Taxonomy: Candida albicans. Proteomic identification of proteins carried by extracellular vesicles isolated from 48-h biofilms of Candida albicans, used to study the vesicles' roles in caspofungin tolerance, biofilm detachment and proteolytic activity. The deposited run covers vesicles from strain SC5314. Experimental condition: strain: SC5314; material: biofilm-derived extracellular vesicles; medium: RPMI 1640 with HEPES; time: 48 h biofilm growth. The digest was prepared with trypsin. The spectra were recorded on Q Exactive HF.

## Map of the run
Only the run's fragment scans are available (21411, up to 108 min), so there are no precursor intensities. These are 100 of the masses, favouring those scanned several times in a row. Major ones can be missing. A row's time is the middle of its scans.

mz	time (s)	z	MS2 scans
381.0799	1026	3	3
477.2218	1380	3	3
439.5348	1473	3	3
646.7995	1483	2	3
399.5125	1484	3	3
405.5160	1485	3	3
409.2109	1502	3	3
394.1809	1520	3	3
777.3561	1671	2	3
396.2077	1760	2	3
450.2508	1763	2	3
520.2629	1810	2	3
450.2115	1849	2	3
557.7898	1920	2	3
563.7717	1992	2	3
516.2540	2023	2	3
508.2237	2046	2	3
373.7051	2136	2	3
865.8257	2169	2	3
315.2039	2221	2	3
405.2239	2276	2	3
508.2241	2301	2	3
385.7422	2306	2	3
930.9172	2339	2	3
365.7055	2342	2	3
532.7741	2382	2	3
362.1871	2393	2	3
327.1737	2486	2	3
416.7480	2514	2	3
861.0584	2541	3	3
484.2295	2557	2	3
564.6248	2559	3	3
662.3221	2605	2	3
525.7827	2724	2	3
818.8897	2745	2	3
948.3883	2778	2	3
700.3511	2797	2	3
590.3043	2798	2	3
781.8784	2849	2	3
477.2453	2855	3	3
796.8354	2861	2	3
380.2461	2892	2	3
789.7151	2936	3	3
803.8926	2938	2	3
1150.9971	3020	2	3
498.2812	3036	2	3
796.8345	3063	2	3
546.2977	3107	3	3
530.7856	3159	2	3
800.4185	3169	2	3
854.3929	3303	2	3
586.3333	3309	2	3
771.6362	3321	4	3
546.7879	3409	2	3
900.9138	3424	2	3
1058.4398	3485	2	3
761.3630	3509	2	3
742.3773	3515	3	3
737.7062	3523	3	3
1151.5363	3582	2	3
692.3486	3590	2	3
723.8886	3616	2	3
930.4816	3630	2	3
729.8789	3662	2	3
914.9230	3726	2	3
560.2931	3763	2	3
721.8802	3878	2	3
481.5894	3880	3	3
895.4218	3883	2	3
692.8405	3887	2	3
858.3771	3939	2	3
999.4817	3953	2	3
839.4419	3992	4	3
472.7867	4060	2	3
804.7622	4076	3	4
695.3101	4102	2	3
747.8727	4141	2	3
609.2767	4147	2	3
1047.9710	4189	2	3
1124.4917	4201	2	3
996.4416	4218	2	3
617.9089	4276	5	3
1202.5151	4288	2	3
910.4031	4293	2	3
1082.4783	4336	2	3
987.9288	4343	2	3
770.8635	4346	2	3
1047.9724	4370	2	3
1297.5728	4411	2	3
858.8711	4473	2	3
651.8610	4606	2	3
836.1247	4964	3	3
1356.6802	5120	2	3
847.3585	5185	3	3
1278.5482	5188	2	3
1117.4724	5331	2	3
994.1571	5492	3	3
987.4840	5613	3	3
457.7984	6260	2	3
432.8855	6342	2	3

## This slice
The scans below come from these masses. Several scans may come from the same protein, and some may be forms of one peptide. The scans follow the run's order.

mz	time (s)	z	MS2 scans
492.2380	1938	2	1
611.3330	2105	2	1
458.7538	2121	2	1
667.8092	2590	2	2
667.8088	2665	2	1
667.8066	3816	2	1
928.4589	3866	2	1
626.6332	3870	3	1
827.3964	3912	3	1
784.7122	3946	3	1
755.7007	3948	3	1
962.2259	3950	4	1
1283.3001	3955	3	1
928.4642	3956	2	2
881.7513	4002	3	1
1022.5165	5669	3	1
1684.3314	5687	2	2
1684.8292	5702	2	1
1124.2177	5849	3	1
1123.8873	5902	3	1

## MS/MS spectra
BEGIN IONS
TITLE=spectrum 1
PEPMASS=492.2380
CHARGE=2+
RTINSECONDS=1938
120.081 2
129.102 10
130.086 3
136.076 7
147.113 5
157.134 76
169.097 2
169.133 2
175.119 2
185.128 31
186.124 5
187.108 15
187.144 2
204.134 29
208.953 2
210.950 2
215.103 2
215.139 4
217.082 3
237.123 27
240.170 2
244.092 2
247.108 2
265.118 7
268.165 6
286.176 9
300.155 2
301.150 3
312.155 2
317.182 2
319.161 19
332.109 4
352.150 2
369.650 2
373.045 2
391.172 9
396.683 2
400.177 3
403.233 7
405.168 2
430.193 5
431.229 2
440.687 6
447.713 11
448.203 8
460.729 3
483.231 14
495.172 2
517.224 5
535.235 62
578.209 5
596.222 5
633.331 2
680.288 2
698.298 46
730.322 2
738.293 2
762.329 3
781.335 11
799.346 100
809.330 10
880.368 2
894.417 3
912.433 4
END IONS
Peak annotations:
147.113: y1 +K
204.134: y2 +G
319.161: y3 +D
448.203: y4 +E
535.235: y5 +S
698.298: y6 +Y
799.346: y7 +T
400.177: y7++
912.433: y8 +L
185.128: b2 +AL
286.176: b3 +T
129.102: y1-H2O
130.086: y1-NH3
186.124: y2-H2O
187.108: y2-NH3
301.150: y3-H2O
430.193: y4-H2O
517.224: y5-H2O
680.288: y6-H2O
781.335: y7-H2O
391.172: y7-H2O++
894.417: y8-H2O
447.713: y8-H2O++
268.165: b3-H2O
431.229: b4-H2O
762.329: b7-H2O
157.134: a2
483.231: p-H2O++
187.144: internal-LT-CO
215.139: internal-LT
217.082: internal-SE
237.123: internal-TY-CO
247.108: internal-TY-H2O
265.118: internal-TY
332.109: internal-SED
352.150: internal-TYS
495.172: internal-YSED
136.076: Y immonium
Best hit: ALTYSEDGK
Confidence: near certain, 99%
Protein: Pbr1p (PBR1, Q5AAN7)

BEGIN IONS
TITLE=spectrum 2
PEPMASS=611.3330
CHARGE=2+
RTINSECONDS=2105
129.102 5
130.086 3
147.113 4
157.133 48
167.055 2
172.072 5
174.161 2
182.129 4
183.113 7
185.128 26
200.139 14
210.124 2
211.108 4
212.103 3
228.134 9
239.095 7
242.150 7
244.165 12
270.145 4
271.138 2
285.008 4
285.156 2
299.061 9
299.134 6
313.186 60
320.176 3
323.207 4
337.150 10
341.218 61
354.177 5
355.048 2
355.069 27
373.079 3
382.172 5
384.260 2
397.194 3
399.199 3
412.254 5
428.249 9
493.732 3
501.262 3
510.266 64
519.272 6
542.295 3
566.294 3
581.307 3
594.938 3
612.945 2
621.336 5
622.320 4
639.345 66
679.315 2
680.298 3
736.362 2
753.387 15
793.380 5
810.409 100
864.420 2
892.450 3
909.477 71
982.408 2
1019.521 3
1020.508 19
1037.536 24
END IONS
Peak annotations:
147.113: y1 +K
244.165: y2 +P
341.218: y3 +P
428.249: y4 +S
542.295: y5 +N
639.345: y6 +P
320.176: y6++
753.387: y7 +N
810.409: y8 +G
909.477: y9 +V
1037.536: y10 +Q
519.272: y10++
185.128: b2 +AI
313.186: b3 +Q
412.254: b4 +V
129.102: y1-H2O
130.086: y1-NH3
323.207: y3-H2O
621.336: y6-H2O
622.320: y6-NH3
736.362: y7-NH3
793.380: y8-NH3
397.194: y8-NH3++
892.450: y9-NH3
1019.521: y10-H2O
1020.508: y10-NH3
510.266: y10-H2O++
566.294: b6-NH3
864.420: b9-NH3
157.133: a2
384.260: a4
172.072: internal-GN
200.139: internal-QV-CO
212.103: internal-NP
228.134: internal-QV
242.150: internal-IQ
271.138: internal-VGN
285.156: internal-QVG
299.134: internal-PNS
399.199: internal-QVGN
Best hit: AIQVGNPNSPPK
Confidence: near certain, 99%
Protein: Pbr1p (PBR1, Q5AAN7)

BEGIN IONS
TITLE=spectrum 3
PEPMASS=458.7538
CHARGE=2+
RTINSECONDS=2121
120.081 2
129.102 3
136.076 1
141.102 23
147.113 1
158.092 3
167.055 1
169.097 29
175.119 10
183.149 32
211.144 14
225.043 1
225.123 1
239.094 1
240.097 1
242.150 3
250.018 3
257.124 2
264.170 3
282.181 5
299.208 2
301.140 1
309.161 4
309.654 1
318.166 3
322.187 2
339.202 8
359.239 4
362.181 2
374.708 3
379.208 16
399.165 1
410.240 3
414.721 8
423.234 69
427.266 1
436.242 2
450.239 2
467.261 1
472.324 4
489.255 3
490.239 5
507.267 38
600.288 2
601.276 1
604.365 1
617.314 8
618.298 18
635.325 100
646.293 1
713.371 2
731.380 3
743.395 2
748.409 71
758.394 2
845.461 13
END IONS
Peak annotations:
175.119: y1 +R
322.187: y2 +F
379.208: y3 +G
507.267: y4 +Q
635.325: y5 +Q
318.166: y5++
748.409: y6 +I
374.708: y6++
845.461: y7 +P
423.234: y7++
169.097: b2 +AP
282.181: b3 +I
410.240: b4 +Q
158.092: y1-NH3
362.181: y3-NH3
489.255: y4-H2O
490.239: y4-NH3
618.298: y5-NH3
309.654: y5-NH3++
731.380: y6-NH3
414.721: y7-NH3++
264.170: b3-H2O
141.102: a2
450.239: p-NH3++
183.149: internal-PI-CO
211.144: internal-PI
242.150: internal-IQ
257.124: internal-QQ
339.202: internal-PIQ
467.261: internal-PIQQ
120.081: F immonium
Best hit: APIQQGFR
Confidence: near certain, 99%
Protein: Pbr1p (PBR1, Q5AAN7)

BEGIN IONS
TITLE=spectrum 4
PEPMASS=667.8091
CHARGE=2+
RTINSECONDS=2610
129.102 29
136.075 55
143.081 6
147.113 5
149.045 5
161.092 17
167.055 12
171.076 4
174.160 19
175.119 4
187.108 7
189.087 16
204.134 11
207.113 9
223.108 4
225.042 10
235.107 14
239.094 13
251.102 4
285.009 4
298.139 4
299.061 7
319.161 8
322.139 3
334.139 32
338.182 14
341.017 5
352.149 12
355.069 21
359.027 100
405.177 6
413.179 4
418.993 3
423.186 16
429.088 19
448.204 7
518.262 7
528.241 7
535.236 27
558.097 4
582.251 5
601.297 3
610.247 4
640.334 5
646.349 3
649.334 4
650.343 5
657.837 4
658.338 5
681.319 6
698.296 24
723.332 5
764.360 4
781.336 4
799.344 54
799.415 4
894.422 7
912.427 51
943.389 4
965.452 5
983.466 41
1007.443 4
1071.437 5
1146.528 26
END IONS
Compared with scan 1, this peptide measures about 351.14 Da heavier. The peaks in common include scan 1's y1, y2, y3, y4, y5, y6, y7 and y8.
Peak annotations:
147.113: y1 +K
204.134: y2 +G
319.161: y3 +D
448.204: y4 +E
535.236: y5 +S
698.296: y6 +Y
799.344: y7 +T
912.427: y8 +L
983.466: y9 +A
1146.528: y10 +Y
189.087: b2 +TS
352.149: b3 +Y
423.186: b4 +A
129.102: y1-H2O
187.108: y2-NH3
781.336: y7-H2O
894.422: y8-H2O
965.452: y9-H2O
171.076: b2-H2O
334.139: b3-H2O
405.177: b4-H2O
518.262: b5-H2O
161.092: a2
207.113: internal-YA-CO
223.108: internal-SY-CO
235.107: internal-YA
251.102: internal-SY
322.139: internal-SYA
136.075: Y immonium
Best hit: TSYALTYSEDGK
Confidence: near certain, 99%
Protein: Pbr1p (PBR1, Q5AAN7)

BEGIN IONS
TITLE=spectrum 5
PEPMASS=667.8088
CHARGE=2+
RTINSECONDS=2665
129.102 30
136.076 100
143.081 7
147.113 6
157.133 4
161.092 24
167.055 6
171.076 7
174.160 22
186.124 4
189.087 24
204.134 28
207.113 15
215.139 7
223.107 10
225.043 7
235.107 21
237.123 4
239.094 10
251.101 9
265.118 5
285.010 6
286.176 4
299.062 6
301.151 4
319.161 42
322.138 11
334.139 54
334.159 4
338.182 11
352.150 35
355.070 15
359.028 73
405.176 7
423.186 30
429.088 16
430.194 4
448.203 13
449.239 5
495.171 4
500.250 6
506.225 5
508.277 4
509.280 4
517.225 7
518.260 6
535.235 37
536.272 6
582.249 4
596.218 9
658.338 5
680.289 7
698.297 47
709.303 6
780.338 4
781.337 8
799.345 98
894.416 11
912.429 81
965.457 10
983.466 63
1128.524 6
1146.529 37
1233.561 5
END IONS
Same precursor as scan 4. Shared peaks include that scan's y3, y4, y5, y6, y7, y8, y9 and y10.
Peak annotations:
147.113: y1 +K
204.134: y2 +G
319.161: y3 +D
448.203: y4 +E
535.235: y5 +S
698.297: y6 +Y
799.345: y7 +T
912.429: y8 +L
983.466: y9 +A
1146.529: y10 +Y
1233.561: y11 +S
189.087: b2 +TS
352.150: b3 +Y
423.186: b4 +A
536.272: b5 +L
129.102: y1-H2O
186.124: y2-H2O
301.151: y3-H2O
430.194: y4-H2O
517.225: y5-H2O
680.289: y6-H2O
781.337: y7-H2O
894.416: y8-H2O
965.457: y9-H2O
1128.524: y10-H2O
171.076: b2-H2O
334.139: b3-H2O
405.176: b4-H2O
518.260: b5-H2O
161.092: a2
508.277: a5
207.113: internal-YA-CO
215.139: internal-LT
223.107: internal-SY-CO
235.107: internal-YA
237.123: internal-TY-CO
251.101: internal-SY
265.118: internal-TY
286.176: internal-ALT
322.138: internal-SYA
449.239: internal-YALT
495.171: internal-YSED
136.076: Y immonium
Best hit: TSYALTYSEDGK
Confidence: near certain, 99%
Protein: Pbr1p (PBR1, Q5AAN7)

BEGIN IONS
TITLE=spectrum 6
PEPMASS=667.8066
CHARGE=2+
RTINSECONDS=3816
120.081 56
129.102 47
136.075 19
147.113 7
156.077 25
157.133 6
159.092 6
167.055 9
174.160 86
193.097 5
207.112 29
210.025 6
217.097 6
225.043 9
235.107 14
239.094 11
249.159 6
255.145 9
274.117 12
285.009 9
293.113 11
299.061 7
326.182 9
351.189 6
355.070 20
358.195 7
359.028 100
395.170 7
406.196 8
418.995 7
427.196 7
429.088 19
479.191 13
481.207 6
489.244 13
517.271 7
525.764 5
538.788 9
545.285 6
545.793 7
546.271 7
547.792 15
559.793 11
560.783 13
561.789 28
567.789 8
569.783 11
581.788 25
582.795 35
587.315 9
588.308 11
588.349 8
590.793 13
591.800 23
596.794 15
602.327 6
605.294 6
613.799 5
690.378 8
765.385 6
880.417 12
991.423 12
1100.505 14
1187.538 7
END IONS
Peak annotations:
156.077: y1 +H
255.145: y2 +V
326.182: y3 +A
489.244: y4 +Y
602.327: y5 +L
765.385: y6 +Y
880.417: y7 +D
1100.505: y9 +GY
1187.538: y10 +S
235.107: b2 +FS
217.097: b2-H2O
274.117: b3-H2O
991.423: b8-H2O
207.112: a2
120.081: F immonium
136.075: Y immonium
Best hit: FSGYDYLYAVH
Confidence: near certain, 99%
Protein: Pbr1p (PBR1, Q5AAN7)

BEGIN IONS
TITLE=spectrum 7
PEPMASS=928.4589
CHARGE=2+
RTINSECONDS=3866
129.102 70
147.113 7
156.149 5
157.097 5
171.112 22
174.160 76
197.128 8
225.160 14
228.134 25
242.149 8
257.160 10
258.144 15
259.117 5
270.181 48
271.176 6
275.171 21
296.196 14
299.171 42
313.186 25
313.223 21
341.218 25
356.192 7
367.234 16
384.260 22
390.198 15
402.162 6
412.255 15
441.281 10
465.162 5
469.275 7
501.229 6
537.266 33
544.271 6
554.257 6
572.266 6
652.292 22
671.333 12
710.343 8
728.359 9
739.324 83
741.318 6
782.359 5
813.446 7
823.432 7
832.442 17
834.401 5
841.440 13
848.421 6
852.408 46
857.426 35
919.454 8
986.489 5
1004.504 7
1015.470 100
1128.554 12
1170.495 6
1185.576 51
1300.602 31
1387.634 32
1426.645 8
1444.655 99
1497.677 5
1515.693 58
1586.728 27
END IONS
Peak annotations:
147.113: y1 +K
275.171: y2 +Q
390.198: y3 +D
537.266: y4 +F
652.292: y5 +D
739.324: y6 +S
852.408: y7 +I
1015.470: y8 +Y
1128.554: y9 +I
1185.576: y10 +G
1300.602: y11 +D
1387.634: y12 +S
1444.655: y13 +G
1515.693: y14 +A
1586.728: y15 +A
171.112: b2 +IG
270.181: b3 +V
341.218: b4 +A
412.255: b5 +A
469.275: b6 +G
671.333: b8 +SD
728.359: b9 +G
841.440: b10 +I
1004.504: b11 +Y
129.102: y1-H2O
257.160: y2-H2O
258.144: y2-NH3
834.401: y7-H2O
1426.645: y13-H2O
1497.677: y14-H2O
710.343: b9-H2O
823.432: b10-H2O
986.489: b11-H2O
313.223: a4
384.260: a5
441.281: a6
813.446: a10
919.454: p-H2O++
157.097: internal-GV
228.134: internal-GVA
242.149: internal-VAA
299.171: internal-GVAA
465.162: internal-SDFD
Best hit: IGVAAGSDGIYISDFDQK
Confidence: near certain, 99%
Protein: Pbr1p (PBR1, Q5AAN7)

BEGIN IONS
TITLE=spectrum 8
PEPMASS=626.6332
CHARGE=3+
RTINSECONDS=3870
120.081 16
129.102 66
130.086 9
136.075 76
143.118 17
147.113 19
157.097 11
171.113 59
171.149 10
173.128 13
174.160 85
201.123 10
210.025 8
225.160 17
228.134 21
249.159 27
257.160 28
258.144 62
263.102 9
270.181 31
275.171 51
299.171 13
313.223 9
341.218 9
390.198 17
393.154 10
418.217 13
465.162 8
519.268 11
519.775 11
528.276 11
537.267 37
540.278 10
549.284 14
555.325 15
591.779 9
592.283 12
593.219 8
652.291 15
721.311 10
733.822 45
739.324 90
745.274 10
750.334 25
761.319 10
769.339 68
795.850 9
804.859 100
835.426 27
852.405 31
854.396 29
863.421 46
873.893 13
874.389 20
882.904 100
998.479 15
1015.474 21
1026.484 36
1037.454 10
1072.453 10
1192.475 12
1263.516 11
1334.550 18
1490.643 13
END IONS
Compared with scan 7, the neutral mass is about 21.97 Da heavier. The peaks in common include that scan's y1, y2, y3, y4, y5, y6, y7 and y8. Moved by the same mass: scan 7's b9 to 750.334, b10 to 863.421, b11 to 1026.484.
Peak annotations:
147.113: y1 +K
275.171: y2 +Q
390.198: y3 +D
537.267: y4 +F
652.291: y5 +D
739.324: y6 +S
852.405: y7 +I
1015.474: y8 +Y
733.822: y13++
769.339: y14++ +A
804.859: y15++ +A
854.396: y16++ +V
882.904: y17++ +G
171.113: b2 +IG
270.181: b3 +V
341.218: b4 +A
750.334: b9
863.421: b10 +I
1026.484: b11 +Y
129.102: y1-H2O
130.086: y1-NH3
257.160: y2-H2O
258.144: y2-NH3
721.311: y6-H2O
795.850: y15-H2O++
873.893: y17-H2O++
874.389: y17-NH3++
143.118: a2
313.223: a4
835.426: a10
157.097: internal-GV
173.128: internal-IS-CO
201.123: internal-IS
228.134: internal-GVA
263.102: internal-DF
299.171: internal-GVAA
465.162: internal-SDFD
120.081: F immonium
136.075: Y immonium
Best hit: IGVAAGSDGIYISDFDQK with a sodium ion in place of a proton (+21.982 Da); the site is not settled
Confidence: very likely, 90%
Protein: Pbr1p (PBR1, Q5AAN7)

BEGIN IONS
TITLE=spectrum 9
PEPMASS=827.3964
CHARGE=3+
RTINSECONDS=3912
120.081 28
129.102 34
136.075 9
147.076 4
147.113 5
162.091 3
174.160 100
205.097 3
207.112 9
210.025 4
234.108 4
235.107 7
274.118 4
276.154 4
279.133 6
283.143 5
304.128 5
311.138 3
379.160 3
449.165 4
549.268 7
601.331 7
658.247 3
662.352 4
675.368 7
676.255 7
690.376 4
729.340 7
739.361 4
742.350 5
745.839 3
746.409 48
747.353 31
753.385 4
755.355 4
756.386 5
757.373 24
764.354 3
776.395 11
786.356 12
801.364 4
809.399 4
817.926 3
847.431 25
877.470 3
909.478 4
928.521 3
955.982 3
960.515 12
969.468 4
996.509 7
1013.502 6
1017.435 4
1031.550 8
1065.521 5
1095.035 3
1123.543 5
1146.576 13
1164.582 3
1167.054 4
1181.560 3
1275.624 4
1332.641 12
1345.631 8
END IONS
Peak annotations:
147.076: y1 +Q
234.108: y2 +S
1065.521: y10
1164.582: y11 +V
955.982: y17++
1013.502: y18++ +D
1095.035: y19++ +Y
1123.543: y20++ +G
1167.054: y21++ +S
235.107: b2 +FS
1146.576: y11-H2O
809.399: y15-NH3++
274.118: b3-H2O
207.112: a2
120.081: F immonium
136.075: Y immonium
Best hit: FSGYDYLYAVHVVDKPAYSASQ
Confidence: very likely, 90%
Protein: Pbr1p (PBR1, Q5AAN7)

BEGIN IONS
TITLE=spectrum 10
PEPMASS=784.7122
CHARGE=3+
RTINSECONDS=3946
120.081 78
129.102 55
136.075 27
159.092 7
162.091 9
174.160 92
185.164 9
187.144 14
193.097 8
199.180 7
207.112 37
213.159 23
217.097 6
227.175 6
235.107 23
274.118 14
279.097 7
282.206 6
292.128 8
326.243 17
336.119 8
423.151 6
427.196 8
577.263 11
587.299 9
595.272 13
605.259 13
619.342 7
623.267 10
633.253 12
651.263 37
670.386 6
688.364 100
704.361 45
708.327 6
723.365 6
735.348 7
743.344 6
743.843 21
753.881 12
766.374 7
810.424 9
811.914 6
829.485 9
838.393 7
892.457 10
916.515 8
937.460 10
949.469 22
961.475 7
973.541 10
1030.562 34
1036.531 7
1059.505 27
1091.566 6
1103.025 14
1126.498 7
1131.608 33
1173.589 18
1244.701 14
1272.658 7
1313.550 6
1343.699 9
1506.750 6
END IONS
Against scan 9, the neutral mass is about 128.05 Da lighter. The peaks in common include scan 9's b2. Shifted by that mass, divided by the ion's charge: that scan's y10 to 937.460 (y9 here), y11 to 1036.531 (y10 here), y18++ to 949.469 (y17++ here), y20++ to 1059.505 (y19++ here), y21++ to 1103.025 (y20++ here).
Peak annotations:
595.272: y6
723.365: y7 +K
838.393: y8 +D
937.460: y9 +V
1036.531: y10 +V
1173.589: y11 +H
587.299: y11++
1272.658: y12 +V
1343.699: y13 +A
1506.750: y14 +Y
753.881: y14++
810.424: y15++ +L
949.469: y17++ +DY
1059.505: y19++ +GY
1103.025: y20++ +S
235.107: b2 +FS
292.128: b3 +G
708.327: b12++
577.263: y6-H2O
217.097: b2-H2O
274.118: b3-H2O
207.112: a2
336.119: internal-GYD
423.151: internal-SGYD
120.081: F immonium
136.075: Y immonium
Best hit: FSGYDYLYAVHVVDKPAYSAS
Confidence: near certain, 99%
Protein: Pbr1p (PBR1, Q5AAN7)

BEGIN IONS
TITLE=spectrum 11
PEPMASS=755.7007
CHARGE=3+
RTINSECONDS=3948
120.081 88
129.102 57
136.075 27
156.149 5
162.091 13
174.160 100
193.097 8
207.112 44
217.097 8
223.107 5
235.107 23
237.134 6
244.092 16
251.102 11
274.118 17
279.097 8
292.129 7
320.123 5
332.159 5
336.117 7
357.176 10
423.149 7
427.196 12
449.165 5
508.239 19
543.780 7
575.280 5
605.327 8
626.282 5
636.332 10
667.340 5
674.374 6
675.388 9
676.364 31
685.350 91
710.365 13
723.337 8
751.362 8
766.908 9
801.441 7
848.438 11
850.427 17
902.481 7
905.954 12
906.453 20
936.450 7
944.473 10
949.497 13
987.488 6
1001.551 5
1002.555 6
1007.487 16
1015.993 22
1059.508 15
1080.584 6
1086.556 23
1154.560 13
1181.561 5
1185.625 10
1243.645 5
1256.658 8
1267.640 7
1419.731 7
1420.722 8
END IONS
Relative to scan 10, the neutral mass is about 87.03 Da lighter. Recurring here: that scan's b2 and b3. Moved by the same mass: that scan's y6 to 508.239 (y5 here), y7 to 636.332 (y6 here), y8 to 751.362 (y7 here), y9 to 850.427 (y8 here), y10 to 949.497 (y9 here).
Peak annotations:
508.239: y5
636.332: y6 +K
751.362: y7 +D
850.427: y8 +V
949.497: y9 +V
1086.556: y10 +H
543.780: y10++
1185.625: y11 +V
1256.658: y12 +A
1419.731: y13 +Y
710.365: y13++
766.908: y14++ +L
848.438: y15++ +Y
905.954: y16++ +D
987.488: y17++ +Y
1015.993: y18++ +G
1059.508: y19++ +S
235.107: b2 +FS
292.129: b3 +G
1007.487: y18-NH3++
217.097: b2-H2O
274.118: b3-H2O
207.112: a2
223.107: internal-YS-CO
237.134: internal-VH
251.102: internal-YS
279.097: internal-YD
332.159: internal-PAY
336.117: internal-GYD
423.149: internal-SGYD
120.081: F immonium
136.075: Y immonium
906.453: y16++ iso1
1420.722: y13 iso1
Best hit: FSGYDYLYAVHVVDKPAYSA
Confidence: near certain, 99%
Protein: Pbr1p (PBR1, Q5AAN7)

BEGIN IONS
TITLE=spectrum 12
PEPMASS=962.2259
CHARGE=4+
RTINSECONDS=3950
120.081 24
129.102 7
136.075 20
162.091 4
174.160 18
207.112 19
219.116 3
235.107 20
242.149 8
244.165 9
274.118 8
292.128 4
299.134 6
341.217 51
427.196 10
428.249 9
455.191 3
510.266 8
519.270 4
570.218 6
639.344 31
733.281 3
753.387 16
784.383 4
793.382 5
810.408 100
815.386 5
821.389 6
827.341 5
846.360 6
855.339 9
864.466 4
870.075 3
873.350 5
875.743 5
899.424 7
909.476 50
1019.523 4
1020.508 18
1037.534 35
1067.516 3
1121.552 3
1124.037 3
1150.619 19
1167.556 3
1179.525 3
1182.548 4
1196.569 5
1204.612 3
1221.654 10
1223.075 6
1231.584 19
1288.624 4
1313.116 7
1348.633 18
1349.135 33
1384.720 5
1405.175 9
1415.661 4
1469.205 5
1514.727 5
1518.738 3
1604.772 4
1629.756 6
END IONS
Relative to scan 2, this peptide measures about 2624.22 Da heavier. Recurring here: scan 2's y3, y4, y6, y7, y8, y9, y10 and y10++.
Peak annotations:
244.165: y2 +PK
341.217: y3 +P
428.249: y4 +S
639.344: y6 +PN
753.387: y7 +N
810.408: y8 +G
909.476: y9 +V
1037.534: y10 +Q
519.270: y10++
1150.619: y11 +I
1221.654: y12 +A
1384.720: y13 +Y
235.107: b2 +FS
292.128: b3 +G
455.191: b4 +Y
570.218: b5 +D
733.281: b6 +Y
846.360: b7 +L
1179.525: b10 +YAV
1415.661: b12 +HV
1514.727: b13 +V
1629.756: b14 +D
815.386: b14++
1124.037: b20++
1167.556: b21++ +S
1231.584: b22++ +Q
821.389: b22+++
1313.116: b23++ +Y
875.743: b23+++
1348.633: b24++ +A
899.424: b24+++
1405.175: b25++ +I
1469.205: b26++ +Q
1518.738: b27++ +V
129.102: y1-H2O
793.382: y8-NH3
1019.523: y10-H2O
1020.508: y10-NH3
510.266: y10-H2O++
274.118: b3-H2O
1223.075: b22-NH3++
207.112: a2
427.196: a4
242.149: internal-IQ
299.134: internal-PNS
120.081: F immonium
136.075: Y immonium
1349.135: b24++ iso1
Best hit: FSGYDYLYAVHVVDKPAYSASQYAIQVGNPNSPPK
Confidence: near certain, 99%
Protein: Pbr1p (PBR1, Q5AAN7)

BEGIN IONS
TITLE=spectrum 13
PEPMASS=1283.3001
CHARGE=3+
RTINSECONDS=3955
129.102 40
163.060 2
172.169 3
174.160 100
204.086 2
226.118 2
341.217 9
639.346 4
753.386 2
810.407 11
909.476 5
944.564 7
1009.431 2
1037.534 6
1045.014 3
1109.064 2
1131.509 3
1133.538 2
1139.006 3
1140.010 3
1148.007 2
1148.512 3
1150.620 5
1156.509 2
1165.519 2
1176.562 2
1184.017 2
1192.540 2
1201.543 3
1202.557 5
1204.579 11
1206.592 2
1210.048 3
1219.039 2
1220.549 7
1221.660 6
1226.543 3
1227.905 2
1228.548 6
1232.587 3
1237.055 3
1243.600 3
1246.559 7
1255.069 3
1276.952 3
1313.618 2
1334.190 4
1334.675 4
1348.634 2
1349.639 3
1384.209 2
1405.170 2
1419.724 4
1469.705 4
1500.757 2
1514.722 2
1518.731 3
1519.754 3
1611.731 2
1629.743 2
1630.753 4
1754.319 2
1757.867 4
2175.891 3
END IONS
Peak annotations:
341.217: y3 +PPK
639.346: y6 +PNS
753.386: y7 +N
810.407: y8 +G
909.476: y9 +V
1037.534: y10 +Q
1150.620: y11 +I
1221.660: y12 +A
1109.064: y21++
1334.190: y25++
1500.757: y28++ +YAV
1009.431: b8
1514.722: b13
1629.743: b14 +D
1757.867: b15 +K
1045.014: b18++ +PAY
1348.634: b24++
1405.170: b25++ +I
1518.731: b27++ +QV
129.102: y1-H2O
1611.731: b14-H2O
1276.952: p-NH3+++
1630.753: b14 iso1
Best hit: FSGYDYLYAVHVVDKPAYSASQYAIQVGNPNSPPK picked at isotope +2
Confidence: very likely, 90%
Protein: Pbr1p (PBR1, Q5AAN7)

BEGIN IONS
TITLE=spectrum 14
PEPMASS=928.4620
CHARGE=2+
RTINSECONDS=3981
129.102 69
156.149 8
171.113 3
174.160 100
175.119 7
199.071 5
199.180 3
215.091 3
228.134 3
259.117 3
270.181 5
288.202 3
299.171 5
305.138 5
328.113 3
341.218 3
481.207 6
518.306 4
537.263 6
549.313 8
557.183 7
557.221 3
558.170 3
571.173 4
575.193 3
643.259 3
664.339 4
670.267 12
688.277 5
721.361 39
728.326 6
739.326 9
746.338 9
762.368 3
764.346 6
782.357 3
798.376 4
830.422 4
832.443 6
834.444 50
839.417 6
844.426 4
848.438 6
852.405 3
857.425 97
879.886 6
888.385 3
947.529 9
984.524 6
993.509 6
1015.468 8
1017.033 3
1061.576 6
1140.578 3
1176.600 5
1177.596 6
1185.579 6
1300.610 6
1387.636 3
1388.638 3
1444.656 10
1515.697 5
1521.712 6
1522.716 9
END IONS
Same precursor as scan 7, but 2 min later. The peaks in common include scan 7's y6, y7, y8, y10, y11, y12, y13 and y14.
Peak annotations:
537.263: y4
739.326: y6 +SD
852.405: y7 +I
1015.468: y8 +Y
1185.579: y10 +GI
1300.610: y11 +D
1387.636: y12 +S
1444.656: y13 +G
1515.697: y14 +A
171.113: b2 +IG
270.181: b3 +V
341.218: b4 +A
129.102: y1-H2O
1388.638: y12 iso1
Best hit: IGVAAGSDGIYISDFDQK
Confidence: very likely, 90%
Protein: Pbr1p (PBR1, Q5AAN7)

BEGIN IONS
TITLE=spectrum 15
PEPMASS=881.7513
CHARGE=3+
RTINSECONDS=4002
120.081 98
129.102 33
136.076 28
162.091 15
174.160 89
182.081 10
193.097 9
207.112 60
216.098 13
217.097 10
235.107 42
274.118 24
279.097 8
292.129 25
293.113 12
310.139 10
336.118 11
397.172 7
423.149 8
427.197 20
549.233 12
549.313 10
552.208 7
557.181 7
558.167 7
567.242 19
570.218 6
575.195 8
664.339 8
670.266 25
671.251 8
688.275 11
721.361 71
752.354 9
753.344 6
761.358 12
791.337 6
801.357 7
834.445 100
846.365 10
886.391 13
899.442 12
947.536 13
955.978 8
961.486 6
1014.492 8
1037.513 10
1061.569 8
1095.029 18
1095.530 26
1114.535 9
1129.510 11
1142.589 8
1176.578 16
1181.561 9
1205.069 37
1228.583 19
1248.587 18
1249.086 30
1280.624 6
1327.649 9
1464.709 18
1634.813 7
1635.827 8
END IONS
Against scan 9, the neutral mass is about 163.06 Da heavier. Shared peaks include scan 9's b2. Shifted by that mass, divided by the ion's charge: scan 9's y1 to 310.139 (y2 here), y2 to 397.172 (y3 here), y10 to 1228.583 (y11 here), y11 to 1327.649 (y12 here), y17++ to 1037.513 (y18++ here).
Peak annotations:
182.081: y1 +Y
310.139: y2 +Q
397.172: y3 +S
886.391: y8
1014.492: y9 +K
1129.510: y10 +D
1228.583: y11 +V
1327.649: y12 +V
1464.709: y13 +H
1634.813: y15 +AV
899.442: y16++ +Y
955.978: y17++ +L
1037.513: y18++ +Y
1095.029: y19++ +D
1205.069: y21++ +GY
1248.587: y22++ +S
235.107: b2 +FS
292.129: b3 +G
570.218: b5 +YD
846.365: b7 +YL
293.113: y2-NH3
217.097: b2-H2O
274.118: b3-H2O
552.208: b5-H2O
207.112: a2
216.098: internal-SQ
279.097: internal-YD
336.118: internal-GYD
423.149: internal-SGYD
120.081: F immonium
136.076: Y immonium
1095.530: y19++ iso1
1249.086: y22++ iso1
1635.827: y15 iso1
Best hit: FSGYDYLYAVHVVDKPAYSASQY
Confidence: near certain, 99%
Protein: Pbr1p (PBR1, Q5AAN7)

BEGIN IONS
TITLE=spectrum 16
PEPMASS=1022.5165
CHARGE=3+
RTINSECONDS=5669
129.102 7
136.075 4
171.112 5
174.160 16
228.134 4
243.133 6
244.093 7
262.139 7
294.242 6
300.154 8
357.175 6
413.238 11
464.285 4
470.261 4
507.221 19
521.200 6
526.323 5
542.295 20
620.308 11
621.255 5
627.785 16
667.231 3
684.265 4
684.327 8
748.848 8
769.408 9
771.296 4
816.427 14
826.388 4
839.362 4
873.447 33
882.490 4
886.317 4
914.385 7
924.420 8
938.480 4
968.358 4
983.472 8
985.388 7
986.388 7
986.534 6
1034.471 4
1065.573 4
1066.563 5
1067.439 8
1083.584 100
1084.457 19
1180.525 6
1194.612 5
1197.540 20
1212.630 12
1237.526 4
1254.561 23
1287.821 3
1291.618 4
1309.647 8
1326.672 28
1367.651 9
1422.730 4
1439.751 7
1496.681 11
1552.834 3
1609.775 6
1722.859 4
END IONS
Peak annotations: nothing assigned
Best hit: no peptide assigned

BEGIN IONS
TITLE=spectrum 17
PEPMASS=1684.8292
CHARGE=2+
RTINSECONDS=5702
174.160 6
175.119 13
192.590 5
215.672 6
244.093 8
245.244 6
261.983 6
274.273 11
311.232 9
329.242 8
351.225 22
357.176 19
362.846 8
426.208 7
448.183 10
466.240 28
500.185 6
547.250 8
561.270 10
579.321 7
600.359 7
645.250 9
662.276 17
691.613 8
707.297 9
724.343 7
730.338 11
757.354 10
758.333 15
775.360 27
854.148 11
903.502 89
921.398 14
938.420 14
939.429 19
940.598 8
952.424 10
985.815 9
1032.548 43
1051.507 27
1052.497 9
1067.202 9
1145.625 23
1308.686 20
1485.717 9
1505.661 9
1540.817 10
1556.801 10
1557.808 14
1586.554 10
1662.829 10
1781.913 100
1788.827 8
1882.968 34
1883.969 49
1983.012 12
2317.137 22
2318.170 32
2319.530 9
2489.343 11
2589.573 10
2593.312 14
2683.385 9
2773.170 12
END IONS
Peak annotations:
175.119: y1 +R
466.240: y3 +YQ
579.321: y4 +I
903.502: y7 +PNL
1032.548: y8 +E
1145.625: y9 +I
1308.686: y10 +Y
1556.801: y12 +TF
1781.913: y15 +PGA
1882.968: y16 +T
2317.137: y20
2593.312: y22 +YI
662.276: b6
775.360: b7 +I
938.420: b8 +Y
1051.507: b9 +I
1485.717: b13
645.250: b6-NH3
757.354: b7-H2O
758.333: b7-NH3
921.398: b8-NH3
244.093: internal-NE
357.176: internal-NEI
448.183: internal-GFNE
939.429: b8 iso1
1557.808: y12 iso1
1883.969: y16 iso1
Best hit: DVGFNEIYIGDYVTPGATFYIEPNLIYQR picked at isotope +1
Confidence: near certain, 99%
Protein: Pbr1p (PBR1, Q5AAN7)

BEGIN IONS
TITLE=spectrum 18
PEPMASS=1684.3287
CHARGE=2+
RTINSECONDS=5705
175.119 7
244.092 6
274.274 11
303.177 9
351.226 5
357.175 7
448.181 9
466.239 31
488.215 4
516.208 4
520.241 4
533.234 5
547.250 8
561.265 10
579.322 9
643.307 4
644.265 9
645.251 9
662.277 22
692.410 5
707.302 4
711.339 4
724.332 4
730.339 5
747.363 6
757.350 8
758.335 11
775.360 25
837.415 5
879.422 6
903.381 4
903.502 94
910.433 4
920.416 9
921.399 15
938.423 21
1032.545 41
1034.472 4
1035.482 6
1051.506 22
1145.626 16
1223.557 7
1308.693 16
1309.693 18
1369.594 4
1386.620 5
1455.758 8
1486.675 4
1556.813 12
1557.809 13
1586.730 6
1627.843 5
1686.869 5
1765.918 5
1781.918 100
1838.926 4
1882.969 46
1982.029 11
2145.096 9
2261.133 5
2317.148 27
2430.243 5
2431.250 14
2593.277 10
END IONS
Peak annotations:
175.119: y1 +R
303.177: y2 +Q
466.239: y3 +Y
579.322: y4 +I
692.410: y5 +L
903.502: y7 +PN
1032.545: y8 +E
1145.626: y9 +I
1308.693: y10 +Y
1455.758: y11 +F
1556.813: y12 +T
1627.843: y13 +A
1781.918: y15 +PG
1882.969: y16 +T
1982.029: y17 +V
2145.096: y18 +Y
2317.148: y20 +GD
2430.243: y21 +I
2593.277: y22 +Y
533.234: b5
662.277: b6 +E
775.360: b7 +I
938.423: b8 +Y
1051.506: b9 +I
1223.557: b11 +GD
1386.620: b12 +Y
1586.730: b14 +VT
516.208: b5-NH3
644.265: b6-H2O
645.251: b6-NH3
757.350: b7-H2O
758.335: b7-NH3
920.416: b8-H2O
921.399: b8-NH3
1034.472: b9-NH3
1369.594: b12-NH3
747.363: a7
910.433: a8
244.092: internal-NE
357.175: internal-NEI
448.181: internal-GFNE
520.241: internal-NEIY
1309.693: y10 iso1
1557.809: y12 iso1
2431.250: y21 iso1
Best hit: DVGFNEIYIGDYVTPGATFYIEPNLIYQR
Confidence: near certain, 99%
Protein: Pbr1p (PBR1, Q5AAN7)

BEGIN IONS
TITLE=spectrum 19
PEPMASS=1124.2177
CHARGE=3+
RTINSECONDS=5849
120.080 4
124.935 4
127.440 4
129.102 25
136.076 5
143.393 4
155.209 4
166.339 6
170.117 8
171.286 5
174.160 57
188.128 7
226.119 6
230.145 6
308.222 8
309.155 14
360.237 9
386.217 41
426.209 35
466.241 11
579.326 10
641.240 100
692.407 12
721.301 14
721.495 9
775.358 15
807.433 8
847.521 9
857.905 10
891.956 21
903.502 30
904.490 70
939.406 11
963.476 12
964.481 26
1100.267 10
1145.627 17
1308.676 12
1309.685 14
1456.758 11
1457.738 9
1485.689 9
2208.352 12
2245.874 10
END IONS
Peak annotations:
466.241: y3 +YQR
579.326: y4 +I
692.407: y5 +L
807.433: y6 +N(+0.98)
904.490: y7 +P
1309.685: y10 +YIE
1456.758: y11 +F
891.956: y15++
775.358: b7
1485.689: b13
226.119: internal-PGA
120.080: F immonium
136.076: Y immonium
Best hit: DVGFNEIYIGDYVTPGATFYIEPN(+0.98)LIYQR picked at isotope +2
Confidence: very likely, 90%
Protein: Pbr1p (PBR1, Q5AAN7)

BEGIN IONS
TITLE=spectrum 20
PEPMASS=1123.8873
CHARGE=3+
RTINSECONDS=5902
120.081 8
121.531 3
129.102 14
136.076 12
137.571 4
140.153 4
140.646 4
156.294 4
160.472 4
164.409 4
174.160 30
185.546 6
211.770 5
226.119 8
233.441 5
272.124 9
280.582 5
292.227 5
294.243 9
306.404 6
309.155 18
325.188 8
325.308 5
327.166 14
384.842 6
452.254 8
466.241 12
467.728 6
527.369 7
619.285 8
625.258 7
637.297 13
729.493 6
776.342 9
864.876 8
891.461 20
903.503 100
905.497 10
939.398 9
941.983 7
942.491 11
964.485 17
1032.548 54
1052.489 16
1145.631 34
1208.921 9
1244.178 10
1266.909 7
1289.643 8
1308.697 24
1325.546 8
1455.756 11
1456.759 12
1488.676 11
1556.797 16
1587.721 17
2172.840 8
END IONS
Peak annotations:
466.241: y3 +YQR
903.503: y7
452.254: y7++
1032.548: y8 +E
1145.631: y9 +I
1308.697: y10 +Y
1455.756: y11 +F
1556.797: y12 +T
891.461: y15++ +PGA
941.983: y16++ +T
272.124: b3 +DVG
776.342: b7
939.398: b8 +Y
1052.489: b9 +I
1587.721: b14
226.119: internal-PGA
325.188: internal-PNL
327.166: internal-TPGA
637.297: internal-PGATFY
120.081: F immonium
136.076: Y immonium
942.491: y16++ iso1
1456.759: y11 iso1
Best hit: DVGFN(+0.98)EIYIGDYVTPGATFYIEPNLIYQR picked at isotope +1
Confidence: very likely, 90%
Protein: Pbr1p (PBR1, Q5AAN7)

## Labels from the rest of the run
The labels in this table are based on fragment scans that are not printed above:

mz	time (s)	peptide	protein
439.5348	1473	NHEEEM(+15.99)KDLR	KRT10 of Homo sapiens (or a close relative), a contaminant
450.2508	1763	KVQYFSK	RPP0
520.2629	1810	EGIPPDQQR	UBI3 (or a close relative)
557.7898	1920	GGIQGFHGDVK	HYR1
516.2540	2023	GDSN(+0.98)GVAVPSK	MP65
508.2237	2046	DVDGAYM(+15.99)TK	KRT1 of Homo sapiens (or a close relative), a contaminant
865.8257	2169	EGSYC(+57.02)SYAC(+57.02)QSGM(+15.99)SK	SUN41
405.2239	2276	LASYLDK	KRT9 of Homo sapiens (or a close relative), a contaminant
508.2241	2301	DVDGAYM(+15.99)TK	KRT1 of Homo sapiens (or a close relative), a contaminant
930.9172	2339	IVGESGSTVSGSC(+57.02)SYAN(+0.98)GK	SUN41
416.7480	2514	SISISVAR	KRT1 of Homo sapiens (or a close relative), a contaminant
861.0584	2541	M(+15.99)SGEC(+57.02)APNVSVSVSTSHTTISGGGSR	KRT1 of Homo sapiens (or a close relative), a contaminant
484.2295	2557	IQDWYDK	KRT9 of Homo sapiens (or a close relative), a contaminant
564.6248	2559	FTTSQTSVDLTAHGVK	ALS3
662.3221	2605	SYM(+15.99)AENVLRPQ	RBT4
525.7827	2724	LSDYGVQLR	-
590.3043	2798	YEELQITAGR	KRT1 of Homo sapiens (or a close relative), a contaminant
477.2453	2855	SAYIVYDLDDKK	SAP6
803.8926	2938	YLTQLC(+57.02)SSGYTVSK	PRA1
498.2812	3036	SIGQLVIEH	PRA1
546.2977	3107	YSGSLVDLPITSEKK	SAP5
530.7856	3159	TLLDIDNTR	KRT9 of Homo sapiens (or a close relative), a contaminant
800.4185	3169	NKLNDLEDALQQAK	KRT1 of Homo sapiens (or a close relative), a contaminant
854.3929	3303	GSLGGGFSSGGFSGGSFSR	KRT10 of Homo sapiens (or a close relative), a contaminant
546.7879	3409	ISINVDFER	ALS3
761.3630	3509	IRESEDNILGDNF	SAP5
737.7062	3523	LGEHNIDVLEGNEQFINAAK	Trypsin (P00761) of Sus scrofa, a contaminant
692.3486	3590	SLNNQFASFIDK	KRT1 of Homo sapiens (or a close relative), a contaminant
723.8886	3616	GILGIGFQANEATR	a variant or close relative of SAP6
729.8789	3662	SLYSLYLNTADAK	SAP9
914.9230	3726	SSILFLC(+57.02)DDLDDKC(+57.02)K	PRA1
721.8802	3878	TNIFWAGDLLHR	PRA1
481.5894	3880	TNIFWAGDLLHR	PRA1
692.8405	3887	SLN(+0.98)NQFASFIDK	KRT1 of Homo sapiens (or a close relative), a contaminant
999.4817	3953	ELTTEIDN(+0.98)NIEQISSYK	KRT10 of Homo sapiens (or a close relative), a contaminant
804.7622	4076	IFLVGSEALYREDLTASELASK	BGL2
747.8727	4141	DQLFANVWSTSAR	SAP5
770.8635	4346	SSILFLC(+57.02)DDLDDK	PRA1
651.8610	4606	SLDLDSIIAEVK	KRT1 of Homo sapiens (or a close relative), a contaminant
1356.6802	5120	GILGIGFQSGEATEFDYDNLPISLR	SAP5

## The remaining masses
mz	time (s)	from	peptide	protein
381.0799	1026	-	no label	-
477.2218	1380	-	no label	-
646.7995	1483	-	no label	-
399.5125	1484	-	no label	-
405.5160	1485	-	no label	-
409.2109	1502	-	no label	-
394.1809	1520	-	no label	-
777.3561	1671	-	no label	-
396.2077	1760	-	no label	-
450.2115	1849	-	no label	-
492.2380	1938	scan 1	ALTYSEDGK	PBR1
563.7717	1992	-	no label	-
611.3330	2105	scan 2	AIQVGNPNSPPK	PBR1
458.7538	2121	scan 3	APIQQGFR	PBR1
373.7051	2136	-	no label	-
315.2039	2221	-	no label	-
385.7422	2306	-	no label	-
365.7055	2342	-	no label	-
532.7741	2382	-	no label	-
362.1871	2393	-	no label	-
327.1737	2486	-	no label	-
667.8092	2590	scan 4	TSYALTYSEDGK	PBR1
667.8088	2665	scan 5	TSYALTYSEDGK	PBR1
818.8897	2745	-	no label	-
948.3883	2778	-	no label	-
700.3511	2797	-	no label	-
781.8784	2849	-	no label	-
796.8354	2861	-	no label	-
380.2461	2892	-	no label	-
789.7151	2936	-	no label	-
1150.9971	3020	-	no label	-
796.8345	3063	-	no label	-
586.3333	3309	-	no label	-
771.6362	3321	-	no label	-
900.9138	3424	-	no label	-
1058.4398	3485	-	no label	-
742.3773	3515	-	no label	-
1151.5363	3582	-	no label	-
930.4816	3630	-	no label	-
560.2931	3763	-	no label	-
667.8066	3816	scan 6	FSGYDYLYAVH	PBR1
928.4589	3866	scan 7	IGVAAGSDGIYISDFDQK	PBR1
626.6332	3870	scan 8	IGVAAGSDGIYISDFDQK plus a sodium ion in place of a proton (+21.982 Da), site not determined	PBR1
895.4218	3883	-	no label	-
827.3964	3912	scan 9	FSGYDYLYAVHVVDKPAYSASQ	PBR1
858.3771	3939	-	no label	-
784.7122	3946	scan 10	FSGYDYLYAVHVVDKPAYSAS	PBR1
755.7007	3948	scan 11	FSGYDYLYAVHVVDKPAYSA	PBR1
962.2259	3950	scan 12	FSGYDYLYAVHVVDKPAYSASQYAIQVGNPNSPPK	PBR1
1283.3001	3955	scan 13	FSGYDYLYAVHVVDKPAYSASQYAIQVGNPNSPPK picked at isotope +2	PBR1
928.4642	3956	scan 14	IGVAAGSDGIYISDFDQK	PBR1
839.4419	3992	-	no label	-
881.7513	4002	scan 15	FSGYDYLYAVHVVDKPAYSASQY	PBR1
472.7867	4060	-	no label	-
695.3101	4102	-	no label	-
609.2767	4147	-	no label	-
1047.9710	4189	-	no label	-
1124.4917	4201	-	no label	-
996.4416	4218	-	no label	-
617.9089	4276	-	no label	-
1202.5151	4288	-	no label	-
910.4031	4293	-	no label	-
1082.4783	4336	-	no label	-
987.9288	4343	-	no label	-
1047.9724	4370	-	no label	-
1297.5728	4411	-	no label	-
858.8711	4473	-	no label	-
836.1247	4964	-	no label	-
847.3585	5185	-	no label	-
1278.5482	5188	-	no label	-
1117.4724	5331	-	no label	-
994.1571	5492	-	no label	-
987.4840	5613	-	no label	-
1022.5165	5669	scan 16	no label	-
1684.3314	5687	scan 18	DVGFNEIYIGDYVTPGATFYIEPNLIYQR	PBR1
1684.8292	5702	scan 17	DVGFNEIYIGDYVTPGATFYIEPNLIYQR picked at isotope +1	PBR1
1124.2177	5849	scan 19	DVGFNEIYIGDYVTPGATFYIEPN(+0.98)LIYQR picked at isotope +2	PBR1
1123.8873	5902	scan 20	DVGFN(+0.98)EIYIGDYVTPGATFYIEPNLIYQR picked at isotope +1	PBR1
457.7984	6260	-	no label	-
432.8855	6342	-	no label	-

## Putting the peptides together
- Scans 1, 2, 3, 4, 5, 6, 7, 8, 9, 10, 11, 12, 13, 14, 15, 17, 18, 19 and 20: 12 peptides of Pbr1p (PBR1, Q5AAN7). These scans cover residues 22-29, 54-82, 90-119 and 125-159 of its 175 residues.